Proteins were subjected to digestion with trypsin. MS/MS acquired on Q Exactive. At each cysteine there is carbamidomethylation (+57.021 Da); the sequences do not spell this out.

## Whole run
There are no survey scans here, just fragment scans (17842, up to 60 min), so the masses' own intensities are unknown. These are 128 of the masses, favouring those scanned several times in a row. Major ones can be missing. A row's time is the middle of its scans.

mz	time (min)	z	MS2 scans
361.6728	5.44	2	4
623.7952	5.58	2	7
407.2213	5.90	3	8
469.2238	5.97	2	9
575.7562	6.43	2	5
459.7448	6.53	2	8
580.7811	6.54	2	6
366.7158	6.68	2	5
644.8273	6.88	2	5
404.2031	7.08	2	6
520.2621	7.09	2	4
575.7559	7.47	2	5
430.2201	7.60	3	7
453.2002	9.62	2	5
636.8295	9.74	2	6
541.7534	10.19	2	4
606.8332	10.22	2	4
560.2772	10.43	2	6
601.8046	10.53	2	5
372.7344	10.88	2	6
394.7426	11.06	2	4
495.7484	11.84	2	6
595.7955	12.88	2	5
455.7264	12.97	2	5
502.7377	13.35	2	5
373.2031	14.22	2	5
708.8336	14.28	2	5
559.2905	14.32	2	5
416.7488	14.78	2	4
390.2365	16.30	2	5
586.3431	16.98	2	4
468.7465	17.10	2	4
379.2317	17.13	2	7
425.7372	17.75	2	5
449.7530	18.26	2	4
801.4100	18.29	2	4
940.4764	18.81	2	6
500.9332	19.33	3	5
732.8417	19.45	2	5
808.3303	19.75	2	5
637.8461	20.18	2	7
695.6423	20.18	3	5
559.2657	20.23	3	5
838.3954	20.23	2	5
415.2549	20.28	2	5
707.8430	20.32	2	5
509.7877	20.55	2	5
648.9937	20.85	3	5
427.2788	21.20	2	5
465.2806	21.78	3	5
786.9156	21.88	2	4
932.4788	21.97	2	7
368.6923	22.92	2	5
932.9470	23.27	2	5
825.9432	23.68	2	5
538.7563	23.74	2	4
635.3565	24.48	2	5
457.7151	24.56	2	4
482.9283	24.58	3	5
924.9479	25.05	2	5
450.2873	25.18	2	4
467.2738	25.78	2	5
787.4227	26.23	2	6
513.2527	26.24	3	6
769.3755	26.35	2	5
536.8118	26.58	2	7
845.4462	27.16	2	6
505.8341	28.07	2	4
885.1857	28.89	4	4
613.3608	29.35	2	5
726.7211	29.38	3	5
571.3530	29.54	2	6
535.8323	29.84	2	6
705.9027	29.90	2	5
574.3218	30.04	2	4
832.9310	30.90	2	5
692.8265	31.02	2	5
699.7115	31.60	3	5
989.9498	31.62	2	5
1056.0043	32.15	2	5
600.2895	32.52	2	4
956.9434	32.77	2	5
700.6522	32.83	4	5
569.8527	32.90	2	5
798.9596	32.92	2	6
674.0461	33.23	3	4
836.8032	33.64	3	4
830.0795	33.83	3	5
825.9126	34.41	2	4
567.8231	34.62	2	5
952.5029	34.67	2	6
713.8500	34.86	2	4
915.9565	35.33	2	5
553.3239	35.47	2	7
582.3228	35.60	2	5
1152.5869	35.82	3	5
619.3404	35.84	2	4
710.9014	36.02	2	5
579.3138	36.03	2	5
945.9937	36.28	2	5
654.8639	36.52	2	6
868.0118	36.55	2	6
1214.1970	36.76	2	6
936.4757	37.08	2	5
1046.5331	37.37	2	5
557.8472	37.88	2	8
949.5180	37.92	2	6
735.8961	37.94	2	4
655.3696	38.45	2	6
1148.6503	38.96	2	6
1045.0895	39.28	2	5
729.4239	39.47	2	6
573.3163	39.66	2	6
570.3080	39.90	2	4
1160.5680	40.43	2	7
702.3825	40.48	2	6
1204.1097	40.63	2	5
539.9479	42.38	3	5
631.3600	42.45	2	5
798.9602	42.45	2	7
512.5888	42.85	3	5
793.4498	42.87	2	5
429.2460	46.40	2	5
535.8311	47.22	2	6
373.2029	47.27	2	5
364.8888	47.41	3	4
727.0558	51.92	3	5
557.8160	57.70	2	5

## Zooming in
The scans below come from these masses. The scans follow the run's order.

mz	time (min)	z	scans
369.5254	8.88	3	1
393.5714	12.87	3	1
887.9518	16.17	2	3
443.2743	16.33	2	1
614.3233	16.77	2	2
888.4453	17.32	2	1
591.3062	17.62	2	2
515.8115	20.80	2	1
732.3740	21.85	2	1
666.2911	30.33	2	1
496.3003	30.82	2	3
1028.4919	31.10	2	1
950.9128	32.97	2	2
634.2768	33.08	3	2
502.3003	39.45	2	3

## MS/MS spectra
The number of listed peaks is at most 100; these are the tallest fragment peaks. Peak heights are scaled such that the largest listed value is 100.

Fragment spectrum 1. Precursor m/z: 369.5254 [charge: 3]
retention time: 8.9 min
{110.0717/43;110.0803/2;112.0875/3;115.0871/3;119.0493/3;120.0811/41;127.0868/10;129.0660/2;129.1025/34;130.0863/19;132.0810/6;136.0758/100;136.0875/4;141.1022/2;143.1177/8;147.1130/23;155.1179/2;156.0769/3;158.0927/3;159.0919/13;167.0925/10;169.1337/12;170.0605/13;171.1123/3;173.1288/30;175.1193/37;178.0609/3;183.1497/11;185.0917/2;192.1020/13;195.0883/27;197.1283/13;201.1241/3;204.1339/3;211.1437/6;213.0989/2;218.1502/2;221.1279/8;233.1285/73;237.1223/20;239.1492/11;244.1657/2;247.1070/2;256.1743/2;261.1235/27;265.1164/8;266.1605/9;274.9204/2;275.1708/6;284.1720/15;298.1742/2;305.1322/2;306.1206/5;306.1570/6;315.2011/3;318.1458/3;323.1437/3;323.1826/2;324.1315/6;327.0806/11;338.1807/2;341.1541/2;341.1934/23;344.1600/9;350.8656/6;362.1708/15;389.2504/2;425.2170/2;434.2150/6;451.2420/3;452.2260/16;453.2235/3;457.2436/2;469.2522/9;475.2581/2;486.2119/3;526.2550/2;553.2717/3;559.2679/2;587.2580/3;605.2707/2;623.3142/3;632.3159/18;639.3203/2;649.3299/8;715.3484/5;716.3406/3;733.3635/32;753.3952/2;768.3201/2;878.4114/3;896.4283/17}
Assignment: LPYTYQGHK (99%)
Peak assignments:
mz,ion
110.0717,imm H
129.1025,y1-18
130.0863,y1-17
136.0758,imm Y
147.1130,y1
183.1497,a2
211.1437,b2
266.1605,y2-18
284.1720,y2
323.1437,int(QGH)
323.1826,y3-18
341.1934,y3
344.1600,int(PYT-18)
362.1708,int(PYT)
451.2420,y4-18
452.2260,y4-17
457.2436,b4-18
469.2522,y4
475.2581,b4
486.2119,int(YQGH)
632.3159,y5
715.3484,y6-18
716.3406,y6-17
733.3635,y6
878.4114,y7-18
896.4283,y7

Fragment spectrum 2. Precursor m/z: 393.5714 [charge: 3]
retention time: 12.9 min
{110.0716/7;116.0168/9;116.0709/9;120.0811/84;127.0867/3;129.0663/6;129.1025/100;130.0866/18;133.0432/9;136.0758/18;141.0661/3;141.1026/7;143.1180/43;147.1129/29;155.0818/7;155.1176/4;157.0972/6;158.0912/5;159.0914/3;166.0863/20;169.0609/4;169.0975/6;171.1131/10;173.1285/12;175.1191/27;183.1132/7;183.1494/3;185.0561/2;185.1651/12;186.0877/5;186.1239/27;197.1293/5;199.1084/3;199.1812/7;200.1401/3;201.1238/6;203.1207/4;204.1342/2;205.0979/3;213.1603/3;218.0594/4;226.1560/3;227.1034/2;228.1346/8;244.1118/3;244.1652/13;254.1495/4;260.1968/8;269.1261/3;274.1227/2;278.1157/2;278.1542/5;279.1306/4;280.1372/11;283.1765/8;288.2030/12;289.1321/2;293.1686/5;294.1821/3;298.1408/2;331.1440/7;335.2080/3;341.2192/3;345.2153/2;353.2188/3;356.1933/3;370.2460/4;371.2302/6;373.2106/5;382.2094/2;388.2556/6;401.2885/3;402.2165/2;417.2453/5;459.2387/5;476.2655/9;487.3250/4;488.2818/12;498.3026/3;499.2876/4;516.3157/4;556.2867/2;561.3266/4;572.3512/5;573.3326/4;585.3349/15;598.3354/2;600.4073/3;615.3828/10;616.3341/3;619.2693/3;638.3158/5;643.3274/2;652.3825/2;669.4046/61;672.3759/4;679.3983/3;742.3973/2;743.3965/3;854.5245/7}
Assignment: GAVPGKPGNLLR (99%)
Peak assignments:
mz,ion
129.0663,b2
158.0912,y1-17
175.1191,y1
200.1401,a3
228.1346,b3
288.2030,y2
335.2080,y6^2
382.2094,b5
401.2885,y3
498.3026,y4-17
572.3512,y5
652.3825,y6-17
669.4046,y6
854.5245,y8

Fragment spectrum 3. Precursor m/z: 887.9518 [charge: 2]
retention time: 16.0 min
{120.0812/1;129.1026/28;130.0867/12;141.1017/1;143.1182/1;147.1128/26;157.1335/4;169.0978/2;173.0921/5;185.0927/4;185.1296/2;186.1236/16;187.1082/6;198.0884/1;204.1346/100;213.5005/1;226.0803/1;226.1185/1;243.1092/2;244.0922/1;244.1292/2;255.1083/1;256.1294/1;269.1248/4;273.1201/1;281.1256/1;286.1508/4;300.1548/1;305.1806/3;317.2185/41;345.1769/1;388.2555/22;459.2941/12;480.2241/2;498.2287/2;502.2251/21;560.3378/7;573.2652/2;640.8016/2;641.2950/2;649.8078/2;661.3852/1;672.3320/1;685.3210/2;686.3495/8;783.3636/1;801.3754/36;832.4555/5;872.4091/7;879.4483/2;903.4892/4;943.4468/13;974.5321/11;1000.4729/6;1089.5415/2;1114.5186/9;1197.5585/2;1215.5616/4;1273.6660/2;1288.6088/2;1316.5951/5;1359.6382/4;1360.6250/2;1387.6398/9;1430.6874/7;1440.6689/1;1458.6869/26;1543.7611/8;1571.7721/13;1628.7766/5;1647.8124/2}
Assignment: ERTDALDAAGNTTAAIGK (98%)
Peak assignments:
mz,ion
129.1026,y1-18
130.0867,y1-17
147.1128,y1
157.1335,int(AL-28)
173.0921,int(TA)
185.1296,int(AL)
186.1236,y2-18
187.1082,y2-17
204.1346,y2
226.1185,int(TAA-18)
243.1092,int(AGN)
244.1292,int(TAA)
255.1083,int(GNT-18)
269.1248,b2-17
273.1201,int(GNT)
286.1508,b2
300.1548,int(DAL)
317.2185,y3
345.1769,int(TTAA)
388.2555,y4
459.2941,y5
502.2251,b4
560.3378,y6
573.2652,b5
649.8078,b13-18^2
661.3852,y7
685.3210,b14-18^2
686.3495,b6
783.3636,b7-18
801.3754,b7
832.4555,y9
872.4091,b8
879.4483,precursor-17^2
903.4892,y10
943.4468,b9
974.5321,y11
1000.4729,b10
1089.5415,y12
1114.5186,b11
1197.5585,b12-18
1215.5616,b12
1273.6660,y14
1288.6088,a13
1316.5951,b13
1387.6398,b14
1430.6874,a15
1440.6689,b15-18
1458.6869,b15
1543.7611,a16
1571.7721,b16
1628.7766,b17

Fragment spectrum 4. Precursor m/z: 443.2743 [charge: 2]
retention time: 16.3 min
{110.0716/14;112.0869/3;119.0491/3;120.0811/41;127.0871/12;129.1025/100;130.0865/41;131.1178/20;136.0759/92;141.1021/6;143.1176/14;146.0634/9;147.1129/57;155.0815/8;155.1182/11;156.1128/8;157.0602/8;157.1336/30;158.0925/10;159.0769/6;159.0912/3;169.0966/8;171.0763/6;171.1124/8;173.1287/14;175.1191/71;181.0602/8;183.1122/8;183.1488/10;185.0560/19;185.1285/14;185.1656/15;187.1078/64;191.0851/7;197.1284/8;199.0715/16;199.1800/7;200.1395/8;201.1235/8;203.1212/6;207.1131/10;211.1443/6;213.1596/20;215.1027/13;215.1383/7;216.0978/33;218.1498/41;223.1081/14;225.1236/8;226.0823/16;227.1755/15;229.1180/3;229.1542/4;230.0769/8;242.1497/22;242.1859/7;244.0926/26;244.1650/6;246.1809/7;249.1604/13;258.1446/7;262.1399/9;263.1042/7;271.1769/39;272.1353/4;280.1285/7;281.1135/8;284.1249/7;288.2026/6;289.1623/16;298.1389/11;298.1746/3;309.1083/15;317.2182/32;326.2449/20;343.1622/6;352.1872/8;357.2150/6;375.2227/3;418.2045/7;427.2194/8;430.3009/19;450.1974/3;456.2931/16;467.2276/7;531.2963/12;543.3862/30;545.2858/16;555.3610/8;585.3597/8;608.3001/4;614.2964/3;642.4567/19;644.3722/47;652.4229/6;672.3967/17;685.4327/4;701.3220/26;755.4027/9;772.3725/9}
Assignment: NEVILVAK (70%) / NEVLLVAK (20%)
Peak assignments, assuming the first:
mz,ion
129.1025,y1-18
130.0865,y1-17
147.1129,y1
200.1395,y2-18
201.1235,y2-17
216.0978,a2
218.1498,y2
226.0823,b2-18
244.0926,b2
317.2182,y3
326.2449,int(VIL)
343.1622,b3
430.3009,y4
543.3862,y5
642.4567,y6

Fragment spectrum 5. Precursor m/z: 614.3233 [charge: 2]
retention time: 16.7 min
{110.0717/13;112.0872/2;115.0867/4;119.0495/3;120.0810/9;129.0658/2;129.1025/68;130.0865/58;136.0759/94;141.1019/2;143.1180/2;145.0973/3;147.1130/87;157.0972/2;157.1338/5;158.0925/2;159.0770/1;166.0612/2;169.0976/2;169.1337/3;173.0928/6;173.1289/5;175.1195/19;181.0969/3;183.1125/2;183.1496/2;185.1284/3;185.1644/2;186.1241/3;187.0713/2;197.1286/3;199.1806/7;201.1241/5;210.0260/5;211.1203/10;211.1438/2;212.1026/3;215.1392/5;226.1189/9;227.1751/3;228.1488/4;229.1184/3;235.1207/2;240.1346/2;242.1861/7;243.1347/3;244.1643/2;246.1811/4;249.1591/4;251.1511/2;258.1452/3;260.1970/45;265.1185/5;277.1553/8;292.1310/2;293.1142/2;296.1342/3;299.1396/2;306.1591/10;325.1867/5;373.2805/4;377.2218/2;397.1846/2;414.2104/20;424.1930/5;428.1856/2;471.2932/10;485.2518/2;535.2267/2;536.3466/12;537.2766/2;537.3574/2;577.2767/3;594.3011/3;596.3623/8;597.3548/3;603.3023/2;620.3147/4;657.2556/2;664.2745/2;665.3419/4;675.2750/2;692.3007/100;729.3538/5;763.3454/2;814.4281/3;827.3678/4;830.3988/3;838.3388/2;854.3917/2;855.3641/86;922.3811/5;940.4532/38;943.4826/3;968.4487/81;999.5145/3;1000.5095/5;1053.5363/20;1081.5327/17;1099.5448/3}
Assignment: ARADYDYLIK (99%)
Peak assignments:
mz,ion
112.0872,imm R-17
129.1025,y1-18
130.0865,y1-17
136.0759,imm Y
147.1130,y1
159.0770,int(AD-28)
187.0713,int(AD)
199.1806,int(LI-28)
211.1203,b2-17
227.1751,int(LI)
228.1488,b2
242.1861,y2-18
249.1591,int(YL-28)
260.1970,y2
277.1553,int(YL)
373.2805,y3
397.1846,b4-17
414.2104,b4
428.1856,b7^2
536.3466,y4
577.2767,b5
675.2750,b6-17
692.3007,b6
814.4281,y6
827.3678,a7
838.3388,b7-17
855.3641,b7
940.4532,a8
968.4487,b8
1053.5363,a9
1081.5327,b9

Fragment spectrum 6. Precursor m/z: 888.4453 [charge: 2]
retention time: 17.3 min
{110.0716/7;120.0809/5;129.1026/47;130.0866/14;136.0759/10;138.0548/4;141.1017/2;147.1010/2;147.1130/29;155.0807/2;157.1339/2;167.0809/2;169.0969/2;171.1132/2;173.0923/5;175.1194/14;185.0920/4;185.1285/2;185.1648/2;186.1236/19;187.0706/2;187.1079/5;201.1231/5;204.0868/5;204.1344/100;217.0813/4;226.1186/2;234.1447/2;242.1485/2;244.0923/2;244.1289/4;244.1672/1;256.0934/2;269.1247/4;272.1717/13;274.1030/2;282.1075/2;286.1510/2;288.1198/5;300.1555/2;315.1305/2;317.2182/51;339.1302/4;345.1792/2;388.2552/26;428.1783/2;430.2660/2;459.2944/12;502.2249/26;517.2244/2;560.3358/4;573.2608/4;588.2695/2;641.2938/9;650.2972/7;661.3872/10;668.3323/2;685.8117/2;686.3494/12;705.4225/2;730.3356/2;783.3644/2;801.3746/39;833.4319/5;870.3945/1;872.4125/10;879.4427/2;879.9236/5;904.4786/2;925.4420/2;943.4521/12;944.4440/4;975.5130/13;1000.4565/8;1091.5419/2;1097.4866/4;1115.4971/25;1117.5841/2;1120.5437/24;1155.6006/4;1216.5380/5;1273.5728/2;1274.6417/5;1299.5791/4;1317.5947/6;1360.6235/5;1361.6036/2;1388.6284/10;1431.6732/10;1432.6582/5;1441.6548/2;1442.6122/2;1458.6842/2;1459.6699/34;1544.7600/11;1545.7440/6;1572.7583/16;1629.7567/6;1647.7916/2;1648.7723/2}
Against scan 3, the neutral mass is about 0.99 Da heavier. Recurring here: scan 3's b10, y1, y2, y3, y4, y5, y6 and y7. Moved by the same mass: that scan's b11 to 1115.4971, b12 to 1216.5380, b13 to 1317.5947, b14 to 1388.6284, b15 to 1459.6699.
Assignment: ERTDALDAAGN(deam)TTAAIGK (99%)
Peak assignments:
mz,ion
129.1026,y1-18
130.0866,y1-17
147.1130,y1
155.0807,int(TA-18)
157.1339,int(AL-28)
171.1132,int(IG)
173.0923,int(TA)
185.1285,int(AL)
186.1236,y2-18
187.0706,int(DA)
187.1079,y2-17
204.1344,y2
217.0813,int(TD)
226.1186,int(TAA-18)
242.1485,int(AIG)
244.0923,int(AGN(deam))
244.1289,int(TAA)
256.0934,int(GN(deam)T-18)
269.1247,b2-17
274.1030,int(GN(deam)T)
286.1510,b2
288.1198,int(TDA)
300.1555,int(DAL)
315.1305,int(DAAG)
317.2182,y3
345.1792,int(TTAA)
388.2552,y4
459.2944,y5
502.2249,b4
560.3358,y6
573.2608,b5
650.2972,b13-18^2
661.3872,y7
668.3323,b6-18
685.8117,b14-18^2
686.3494,b6
730.3356,b15^2
783.3644,b7-18
801.3746,b7
833.4319,y9
872.4125,b8
879.4427,precursor-18^2
879.9236,precursor-17^2
904.4786,y10
925.4420,b9-18
943.4521,b9
975.5130,y11
1000.4565,b10
1097.4866,b11-18
1115.4971,b11
1216.5380,b12
1274.6417,y14
1299.5791,b13-18
1317.5947,b13
1388.6284,b14
1431.6732,a15
1441.6548,b15-18
1459.6699,b15
1544.7600,a16
1572.7583,b16
1629.7567,b17

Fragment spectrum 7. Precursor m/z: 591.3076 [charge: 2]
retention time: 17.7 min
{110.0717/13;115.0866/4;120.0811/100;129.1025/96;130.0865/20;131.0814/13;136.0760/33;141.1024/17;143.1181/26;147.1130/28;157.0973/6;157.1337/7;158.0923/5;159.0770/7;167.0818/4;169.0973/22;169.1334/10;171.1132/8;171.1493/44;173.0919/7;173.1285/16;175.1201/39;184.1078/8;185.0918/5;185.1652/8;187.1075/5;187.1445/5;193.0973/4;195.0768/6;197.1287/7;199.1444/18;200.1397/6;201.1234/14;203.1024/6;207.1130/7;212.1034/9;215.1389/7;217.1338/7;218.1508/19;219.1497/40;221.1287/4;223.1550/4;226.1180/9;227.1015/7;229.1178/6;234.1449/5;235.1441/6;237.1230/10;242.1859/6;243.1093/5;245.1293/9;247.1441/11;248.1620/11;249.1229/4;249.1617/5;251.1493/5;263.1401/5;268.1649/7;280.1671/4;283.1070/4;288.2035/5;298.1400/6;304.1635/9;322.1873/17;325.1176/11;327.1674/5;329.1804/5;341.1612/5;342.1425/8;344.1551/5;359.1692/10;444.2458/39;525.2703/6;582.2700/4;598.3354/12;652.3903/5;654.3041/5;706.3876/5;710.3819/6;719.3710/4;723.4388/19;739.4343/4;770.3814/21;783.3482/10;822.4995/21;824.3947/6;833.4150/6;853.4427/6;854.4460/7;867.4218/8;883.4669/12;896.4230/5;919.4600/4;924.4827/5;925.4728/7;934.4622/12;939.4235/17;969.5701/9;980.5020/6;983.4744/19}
Assignment: VVSIEESGSFK (85%)
Peak assignments:
mz,ion
120.0811,imm F
129.1025,y1-18
130.0865,y1-17
147.1130,y1
171.1493,a2
199.1444,b2
263.1401,y5^2
268.1649,b3-18
525.2703,y5
654.3041,y6
783.3482,y7
896.4230,y8
983.4744,y9

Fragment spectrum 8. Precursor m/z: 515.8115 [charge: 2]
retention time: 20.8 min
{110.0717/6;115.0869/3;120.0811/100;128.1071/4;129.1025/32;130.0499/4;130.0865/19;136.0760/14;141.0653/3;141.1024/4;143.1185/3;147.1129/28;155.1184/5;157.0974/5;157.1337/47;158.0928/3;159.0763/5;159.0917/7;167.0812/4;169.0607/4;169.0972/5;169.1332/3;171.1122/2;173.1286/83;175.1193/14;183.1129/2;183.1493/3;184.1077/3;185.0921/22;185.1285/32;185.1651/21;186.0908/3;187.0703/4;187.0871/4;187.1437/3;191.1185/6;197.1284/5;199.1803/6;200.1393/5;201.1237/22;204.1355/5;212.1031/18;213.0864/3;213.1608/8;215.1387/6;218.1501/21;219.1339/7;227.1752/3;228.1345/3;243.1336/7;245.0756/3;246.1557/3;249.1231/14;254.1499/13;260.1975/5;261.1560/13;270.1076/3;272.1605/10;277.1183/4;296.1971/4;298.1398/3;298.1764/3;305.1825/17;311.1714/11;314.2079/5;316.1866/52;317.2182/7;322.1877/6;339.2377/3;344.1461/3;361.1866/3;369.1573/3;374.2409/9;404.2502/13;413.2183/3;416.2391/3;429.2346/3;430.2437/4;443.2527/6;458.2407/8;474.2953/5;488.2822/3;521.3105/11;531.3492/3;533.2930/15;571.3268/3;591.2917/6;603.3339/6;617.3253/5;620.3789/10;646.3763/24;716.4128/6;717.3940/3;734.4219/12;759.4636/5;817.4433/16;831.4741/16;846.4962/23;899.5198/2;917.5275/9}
Assignment: LASLIEVSAK (99%)
Peak assignments:
mz,ion
129.1025,y1-18
130.0865,y1-17
147.1129,y1
157.1337,a2
185.1285,b2
200.1393,y2-18
201.1237,y2-17
218.1501,y2
254.1499,b3-18
272.1605,b3
296.1971,int(SLI-18)
305.1825,y3
314.2079,int(SLI)
404.2502,y4
429.2346,int(IEVS)
443.2527,int(SLIE)
533.2930,y5
646.3763,y6
759.4636,y7
846.4962,y8
899.5198,y9-18
917.5275,y9

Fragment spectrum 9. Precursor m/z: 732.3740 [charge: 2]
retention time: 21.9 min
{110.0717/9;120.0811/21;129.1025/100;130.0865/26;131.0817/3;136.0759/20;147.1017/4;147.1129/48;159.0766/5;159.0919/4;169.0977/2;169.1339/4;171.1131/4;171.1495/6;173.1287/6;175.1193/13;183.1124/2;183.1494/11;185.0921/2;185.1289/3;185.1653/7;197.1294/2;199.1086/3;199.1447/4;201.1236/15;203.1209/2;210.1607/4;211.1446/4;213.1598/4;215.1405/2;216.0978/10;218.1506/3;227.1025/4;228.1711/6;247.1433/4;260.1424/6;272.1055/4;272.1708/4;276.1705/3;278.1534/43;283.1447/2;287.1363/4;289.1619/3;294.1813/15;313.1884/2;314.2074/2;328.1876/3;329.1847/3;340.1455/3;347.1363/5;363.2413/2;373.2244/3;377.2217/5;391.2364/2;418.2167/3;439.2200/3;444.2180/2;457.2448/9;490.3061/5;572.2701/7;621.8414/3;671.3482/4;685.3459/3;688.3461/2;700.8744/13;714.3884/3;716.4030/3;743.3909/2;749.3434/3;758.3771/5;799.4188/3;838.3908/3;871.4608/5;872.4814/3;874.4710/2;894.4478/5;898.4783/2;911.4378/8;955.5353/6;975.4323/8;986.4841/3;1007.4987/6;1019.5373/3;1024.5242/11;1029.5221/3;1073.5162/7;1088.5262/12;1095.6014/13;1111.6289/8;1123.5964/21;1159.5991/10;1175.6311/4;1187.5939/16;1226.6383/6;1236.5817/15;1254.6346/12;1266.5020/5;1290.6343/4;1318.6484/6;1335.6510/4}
Assignment: KVYSDLSVDYFK (99%)
Peak assignments:
mz,ion
120.0811,imm F
129.1025,y1-18
130.0865,y1-17
136.0759,imm Y
147.1129,y1
210.1607,b2-18
211.1446,b2-17
228.1711,b2
276.1705,y2-18
294.1813,y2
363.2413,a3
373.2244,b3-18
391.2364,b3
457.2448,y3
572.2701,y4
671.3482,y5
758.3771,y6
871.4608,y7
874.4710,b8-18
986.4841,y8
1007.4987,b9
1073.5162,y9
1236.5817,y10
1335.6510,y11

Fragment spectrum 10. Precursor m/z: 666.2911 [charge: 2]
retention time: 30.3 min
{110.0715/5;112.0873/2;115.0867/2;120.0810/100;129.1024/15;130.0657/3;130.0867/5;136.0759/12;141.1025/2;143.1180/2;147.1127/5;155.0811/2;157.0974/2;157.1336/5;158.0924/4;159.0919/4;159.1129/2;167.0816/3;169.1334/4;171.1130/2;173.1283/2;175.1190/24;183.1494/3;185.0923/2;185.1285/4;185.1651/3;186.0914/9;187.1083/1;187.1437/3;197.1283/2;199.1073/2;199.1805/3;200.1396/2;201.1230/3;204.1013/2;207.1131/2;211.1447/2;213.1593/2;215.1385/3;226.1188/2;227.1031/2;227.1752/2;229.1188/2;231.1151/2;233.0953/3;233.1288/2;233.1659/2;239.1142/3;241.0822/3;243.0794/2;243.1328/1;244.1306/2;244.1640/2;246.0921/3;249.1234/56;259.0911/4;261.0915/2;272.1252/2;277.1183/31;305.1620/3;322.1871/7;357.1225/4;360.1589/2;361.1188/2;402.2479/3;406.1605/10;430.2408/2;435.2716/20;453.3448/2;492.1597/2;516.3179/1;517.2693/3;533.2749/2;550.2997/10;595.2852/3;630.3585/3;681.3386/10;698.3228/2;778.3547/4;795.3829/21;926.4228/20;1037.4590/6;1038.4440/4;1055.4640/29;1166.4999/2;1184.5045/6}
Assignment: FEEMNMDLFR (99%)
Peak assignments:
mz,ion
112.0873,imm R-17
120.0810,imm F
158.0924,y1-17
175.1190,y1
201.1230,int(DL-28)
229.1188,int(DL)
233.0953,int(EM-28)
241.0822,int(EE-18)
243.0794,int(EM-18)
246.0921,int(MN)
249.1234,a2
259.0911,int(EE)
261.0915,int(EM)
277.1183,b2
305.1620,y2-17
322.1871,y2
360.1589,int(MDL)
361.1188,int(NMD)
406.1605,b3
435.2716,y3
492.1597,int(MNMD)
533.2749,y4-17
550.2997,y4
681.3386,y5
778.3547,y6-17
795.3829,y6
926.4228,y7
1037.4590,y8-18
1038.4440,y8-17
1055.4640,y8
1166.4999,y9-18
1184.5045,y9

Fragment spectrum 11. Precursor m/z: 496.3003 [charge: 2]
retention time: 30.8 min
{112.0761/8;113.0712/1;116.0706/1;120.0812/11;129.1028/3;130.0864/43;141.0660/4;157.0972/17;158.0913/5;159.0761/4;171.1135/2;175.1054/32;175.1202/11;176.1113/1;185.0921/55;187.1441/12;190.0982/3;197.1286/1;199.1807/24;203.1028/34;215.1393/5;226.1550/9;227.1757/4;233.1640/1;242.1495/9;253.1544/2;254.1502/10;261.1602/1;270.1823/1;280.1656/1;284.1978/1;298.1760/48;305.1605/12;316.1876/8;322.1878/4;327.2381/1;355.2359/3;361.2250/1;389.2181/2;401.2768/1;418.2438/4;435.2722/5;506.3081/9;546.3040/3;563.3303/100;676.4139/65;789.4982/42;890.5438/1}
Assignment: TTLIGALFR (99%)
Peak assignments:
mz,ion
120.0812,imm F
158.0913,y1-17
171.1135,int(IG)
175.1054,a2
175.1202,y1
185.0921,b2-18
187.1441,int(TL-28)
197.1286,int(TL-18)
199.1807,int(LI-28)
203.1028,b2
215.1393,int(TL)
227.1757,int(LI)
233.1640,int(LF-28)
242.1495,int(IGA)
261.1602,int(LF)
284.1978,int(LIG)
298.1760,b3-18
305.1605,y2-17
316.1876,b3
322.1878,y2
355.2359,int(LIGA)
389.2181,int(GALF)
418.2438,y3-17
435.2722,y3
506.3081,y4
546.3040,y5-17
563.3303,y5
676.4139,y6
789.4982,y7
890.5438,y8

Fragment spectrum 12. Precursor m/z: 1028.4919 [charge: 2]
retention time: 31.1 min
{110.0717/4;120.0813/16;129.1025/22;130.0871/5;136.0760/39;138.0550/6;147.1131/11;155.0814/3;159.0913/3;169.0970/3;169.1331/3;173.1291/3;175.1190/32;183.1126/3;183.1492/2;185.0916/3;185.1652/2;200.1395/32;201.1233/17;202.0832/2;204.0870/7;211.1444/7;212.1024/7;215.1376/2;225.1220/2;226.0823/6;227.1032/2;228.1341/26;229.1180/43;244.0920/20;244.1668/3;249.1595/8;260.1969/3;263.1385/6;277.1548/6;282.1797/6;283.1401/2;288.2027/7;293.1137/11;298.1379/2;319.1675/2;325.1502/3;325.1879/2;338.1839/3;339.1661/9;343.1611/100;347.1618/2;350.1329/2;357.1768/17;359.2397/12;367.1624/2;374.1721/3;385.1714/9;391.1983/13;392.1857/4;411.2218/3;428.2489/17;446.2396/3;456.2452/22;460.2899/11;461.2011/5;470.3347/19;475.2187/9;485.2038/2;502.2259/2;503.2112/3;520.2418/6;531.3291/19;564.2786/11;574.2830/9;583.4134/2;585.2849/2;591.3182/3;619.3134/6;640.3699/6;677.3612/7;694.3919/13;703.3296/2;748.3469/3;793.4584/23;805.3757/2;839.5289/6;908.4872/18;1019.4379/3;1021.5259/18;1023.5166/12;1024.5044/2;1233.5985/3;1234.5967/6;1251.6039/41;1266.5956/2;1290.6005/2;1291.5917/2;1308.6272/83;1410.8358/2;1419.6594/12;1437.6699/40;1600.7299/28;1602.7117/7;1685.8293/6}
Assignment: VENLYEGPMDDVYATAIR (99%)
Peak assignments:
mz,ion
136.0760,imm Y
155.0814,int(GP)
175.1190,y1
200.1395,int(NL-28)
201.1233,a2
226.0823,int(EN-18)
228.1341,int(NL)
229.1180,b2
244.0920,int(EN)
249.1595,int(LY-28)
263.1385,int(VY)
277.1548,int(LY)
288.2027,y2
293.1137,int(YE)
325.1502,b3-18
339.1661,int(ENL-18)
343.1611,b3
350.1329,int(YEG)
357.1768,int(ENL)
359.2397,y3
391.1983,int(NLY)
428.2489,a4
456.2452,b4
460.2899,y4
520.2418,int(ENLY)
531.3291,y5
591.3182,a5
619.3134,b5
677.3612,y6-17
694.3919,y6
748.3469,b6
793.4584,y7
805.3757,b7
908.4872,y8
1023.5166,y9
1233.5985,y11-18
1234.5967,y11-17
1251.6039,y11
1290.6005,y12-18
1291.5917,y12-17
1308.6272,y12
1419.6594,y13-18
1437.6699,y13
1600.7299,y14

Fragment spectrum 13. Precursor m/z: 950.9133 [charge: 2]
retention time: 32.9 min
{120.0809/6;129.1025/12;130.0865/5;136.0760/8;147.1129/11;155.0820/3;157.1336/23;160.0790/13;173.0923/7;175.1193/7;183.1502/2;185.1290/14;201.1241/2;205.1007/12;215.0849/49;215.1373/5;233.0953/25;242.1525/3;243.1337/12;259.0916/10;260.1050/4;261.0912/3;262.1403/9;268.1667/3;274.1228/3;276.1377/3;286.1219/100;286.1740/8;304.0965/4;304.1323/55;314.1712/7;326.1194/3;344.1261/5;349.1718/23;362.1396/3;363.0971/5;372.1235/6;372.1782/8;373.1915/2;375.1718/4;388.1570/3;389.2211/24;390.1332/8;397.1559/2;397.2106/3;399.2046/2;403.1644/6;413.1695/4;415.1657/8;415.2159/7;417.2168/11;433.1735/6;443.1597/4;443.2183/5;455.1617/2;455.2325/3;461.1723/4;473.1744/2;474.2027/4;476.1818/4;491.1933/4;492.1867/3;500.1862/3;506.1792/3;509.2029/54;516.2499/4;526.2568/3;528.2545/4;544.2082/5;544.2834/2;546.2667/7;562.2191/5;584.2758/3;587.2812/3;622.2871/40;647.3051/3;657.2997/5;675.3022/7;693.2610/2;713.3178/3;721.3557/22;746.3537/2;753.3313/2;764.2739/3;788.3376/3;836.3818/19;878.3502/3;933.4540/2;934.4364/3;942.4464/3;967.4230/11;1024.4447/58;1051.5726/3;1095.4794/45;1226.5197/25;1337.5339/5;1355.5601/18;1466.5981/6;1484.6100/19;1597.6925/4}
Assignment: MTAIEEMAGMDVLCSDK (99%)
Peak assignments:
mz,ion
129.1025,y1-18
130.0865,y1-17
147.1129,y1
155.0820,int(TA-18)
157.1336,int(AI-28)
173.0923,int(TA)
185.1290,int(AI)
205.1007,a2
215.0849,b2-18
215.1373,int(IE-28)
233.0953,b2
243.1337,int(IE)
259.0916,int(EE)
260.1050,int(MAG)
261.0912,int(EM)
262.1403,y2
268.1667,int(TAI-18)
274.1228,int(LC)
276.1377,a3
286.1219,b3-18
286.1740,int(TAI)
304.0965,int(GMD)
304.1323,b3
314.1712,int(AIE)
349.1718,y3
363.0971,int(CSD)
372.1235,int(EEM-18)
372.1782,int(IEE)
373.1915,int(VLC)
389.2211,a4
390.1332,int(EEM)
399.2046,b4-18
403.1644,int(GMDV)
415.2159,int(TAIE)
417.2168,b4
461.1723,int(EEMA)
476.1818,int(LCSD)
491.1933,y4-18
509.2029,y4
528.2545,b5-18
622.2871,y5
647.3051,a6
675.3022,b6
721.3557,y6
788.3376,b7-18
836.3818,y7
967.4230,y8
1024.4447,y9
1095.4794,y10
1226.5197,y11
1355.5601,y12
1466.5981,y13-18
1484.6100,y13
1597.6925,y14

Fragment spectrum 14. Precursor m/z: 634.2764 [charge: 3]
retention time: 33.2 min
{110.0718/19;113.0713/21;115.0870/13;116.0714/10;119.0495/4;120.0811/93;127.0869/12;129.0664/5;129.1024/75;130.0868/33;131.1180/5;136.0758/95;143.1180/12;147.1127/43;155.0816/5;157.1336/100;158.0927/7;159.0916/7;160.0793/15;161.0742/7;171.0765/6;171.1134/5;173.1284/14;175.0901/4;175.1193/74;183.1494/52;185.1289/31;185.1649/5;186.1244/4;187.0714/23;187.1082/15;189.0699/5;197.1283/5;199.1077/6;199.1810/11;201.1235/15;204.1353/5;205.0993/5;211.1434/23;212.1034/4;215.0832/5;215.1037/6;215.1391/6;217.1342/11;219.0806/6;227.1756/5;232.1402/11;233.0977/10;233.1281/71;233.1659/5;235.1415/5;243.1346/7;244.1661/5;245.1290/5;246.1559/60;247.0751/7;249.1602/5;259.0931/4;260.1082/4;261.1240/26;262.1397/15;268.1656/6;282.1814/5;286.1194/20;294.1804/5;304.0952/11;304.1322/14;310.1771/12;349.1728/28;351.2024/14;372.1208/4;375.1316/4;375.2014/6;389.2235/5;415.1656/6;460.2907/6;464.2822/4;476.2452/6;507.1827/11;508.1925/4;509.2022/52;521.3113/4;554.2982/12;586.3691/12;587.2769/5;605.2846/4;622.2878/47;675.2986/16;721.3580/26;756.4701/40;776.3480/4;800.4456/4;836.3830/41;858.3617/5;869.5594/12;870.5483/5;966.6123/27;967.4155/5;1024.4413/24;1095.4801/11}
The same neutral mass as scan 13, in a different charge state and at about the same time. Recurring here: scan 13's y3, y4, y5, y6, y7, y8, y9 and y10.
Assignment: MTAIEEMAGMDVLCSDK (99%)
Peak assignments:
mz,ion
129.1024,y1-18
130.0868,y1-17
147.1127,y1
175.0901,y3^2
205.0993,a2
215.0832,b2-18
233.0977,b2
260.1082,int(MAG)
262.1397,y2
286.1194,b3-18
304.0952,int(GMD)
304.1322,b3
349.1728,y3
375.1316,int(AGMD)
509.2022,y4
622.2878,y5
675.2986,b6
721.3580,y6
836.3830,y7
967.4155,y8
1024.4413,y9
1095.4801,y10

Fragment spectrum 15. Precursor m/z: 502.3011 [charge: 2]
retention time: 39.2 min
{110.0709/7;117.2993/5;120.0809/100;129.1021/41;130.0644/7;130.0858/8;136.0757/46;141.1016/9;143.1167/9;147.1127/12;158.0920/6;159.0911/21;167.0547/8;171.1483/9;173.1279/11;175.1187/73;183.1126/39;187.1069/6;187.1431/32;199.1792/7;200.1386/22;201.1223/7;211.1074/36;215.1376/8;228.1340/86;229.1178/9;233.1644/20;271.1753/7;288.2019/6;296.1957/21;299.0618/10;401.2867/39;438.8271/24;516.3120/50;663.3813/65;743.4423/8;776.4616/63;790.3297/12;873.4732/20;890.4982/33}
Assignment: INLFDLLR (99%)
Peak assignments:
mz,ion
120.0809,imm F
158.0920,y1-17
175.1187,y1
200.1386,a2
201.1223,int(DL-28)
211.1074,b2-17
228.1340,b2
229.1178,int(DL)
271.1753,y2-17
288.2019,y2
401.2867,y3
516.3120,y4
663.3813,y5
776.4616,y6
873.4732,y7-17
890.4982,y7

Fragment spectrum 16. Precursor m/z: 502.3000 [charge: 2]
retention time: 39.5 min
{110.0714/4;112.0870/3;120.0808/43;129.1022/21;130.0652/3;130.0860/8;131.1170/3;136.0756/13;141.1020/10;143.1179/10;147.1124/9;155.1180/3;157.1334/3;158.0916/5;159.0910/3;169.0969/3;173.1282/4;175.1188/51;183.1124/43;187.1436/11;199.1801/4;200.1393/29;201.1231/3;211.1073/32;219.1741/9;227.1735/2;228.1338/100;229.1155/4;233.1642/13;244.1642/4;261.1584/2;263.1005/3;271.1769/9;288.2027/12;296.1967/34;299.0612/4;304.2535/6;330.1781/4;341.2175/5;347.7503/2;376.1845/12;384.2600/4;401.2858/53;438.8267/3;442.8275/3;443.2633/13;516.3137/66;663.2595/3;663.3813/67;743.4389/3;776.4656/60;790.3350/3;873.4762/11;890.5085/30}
Same precursor as scan 15 and at about the same time. Recurring here: that scan's b2, y1, y2, y3, y4, y5, y6 and y7.
Assignment: INLFDLLR (99%)
Peak assignments:
mz,ion
112.0870,imm R-17
120.0808,imm F
158.0916,y1-17
175.1188,y1
199.1801,int(LL-28)
200.1393,a2
211.1073,b2-17
227.1735,int(LL)
228.1338,b2
233.1642,int(LF-28)
261.1584,int(LF)
263.1005,int(FD)
271.1769,y2-17
288.2027,y2
341.2175,b3
376.1845,int(LFD)
384.2600,y3-17
401.2858,y3
516.3137,y4
663.3813,y5
776.4656,y6
873.4762,y7-17
890.5085,y7

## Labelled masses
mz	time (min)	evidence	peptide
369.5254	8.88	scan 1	LPYTYQGHK
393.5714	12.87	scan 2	GAVPGKPGNLLR
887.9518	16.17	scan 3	ERTDALDAAGNTTAAIGK
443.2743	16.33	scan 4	NEVILVAK (I or L uncertain)
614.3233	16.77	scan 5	ARADYDYLIK
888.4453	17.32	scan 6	ERTDALDAAGN(deam)TTAAIGK
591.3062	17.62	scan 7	VVSIEESGSFK
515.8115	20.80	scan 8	LASLIEVSAK
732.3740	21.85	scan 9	KVYSDLSVDYFK
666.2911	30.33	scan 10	FEEMNMDLFR
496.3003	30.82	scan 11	TTLIGALFR
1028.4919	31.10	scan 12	VENLYEGPMDDVYATAIR
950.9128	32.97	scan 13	MTAIEEMAGMDVLCSDK
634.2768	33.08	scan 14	MTAIEEMAGMDVLCSDK
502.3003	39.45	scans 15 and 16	INLFDLLR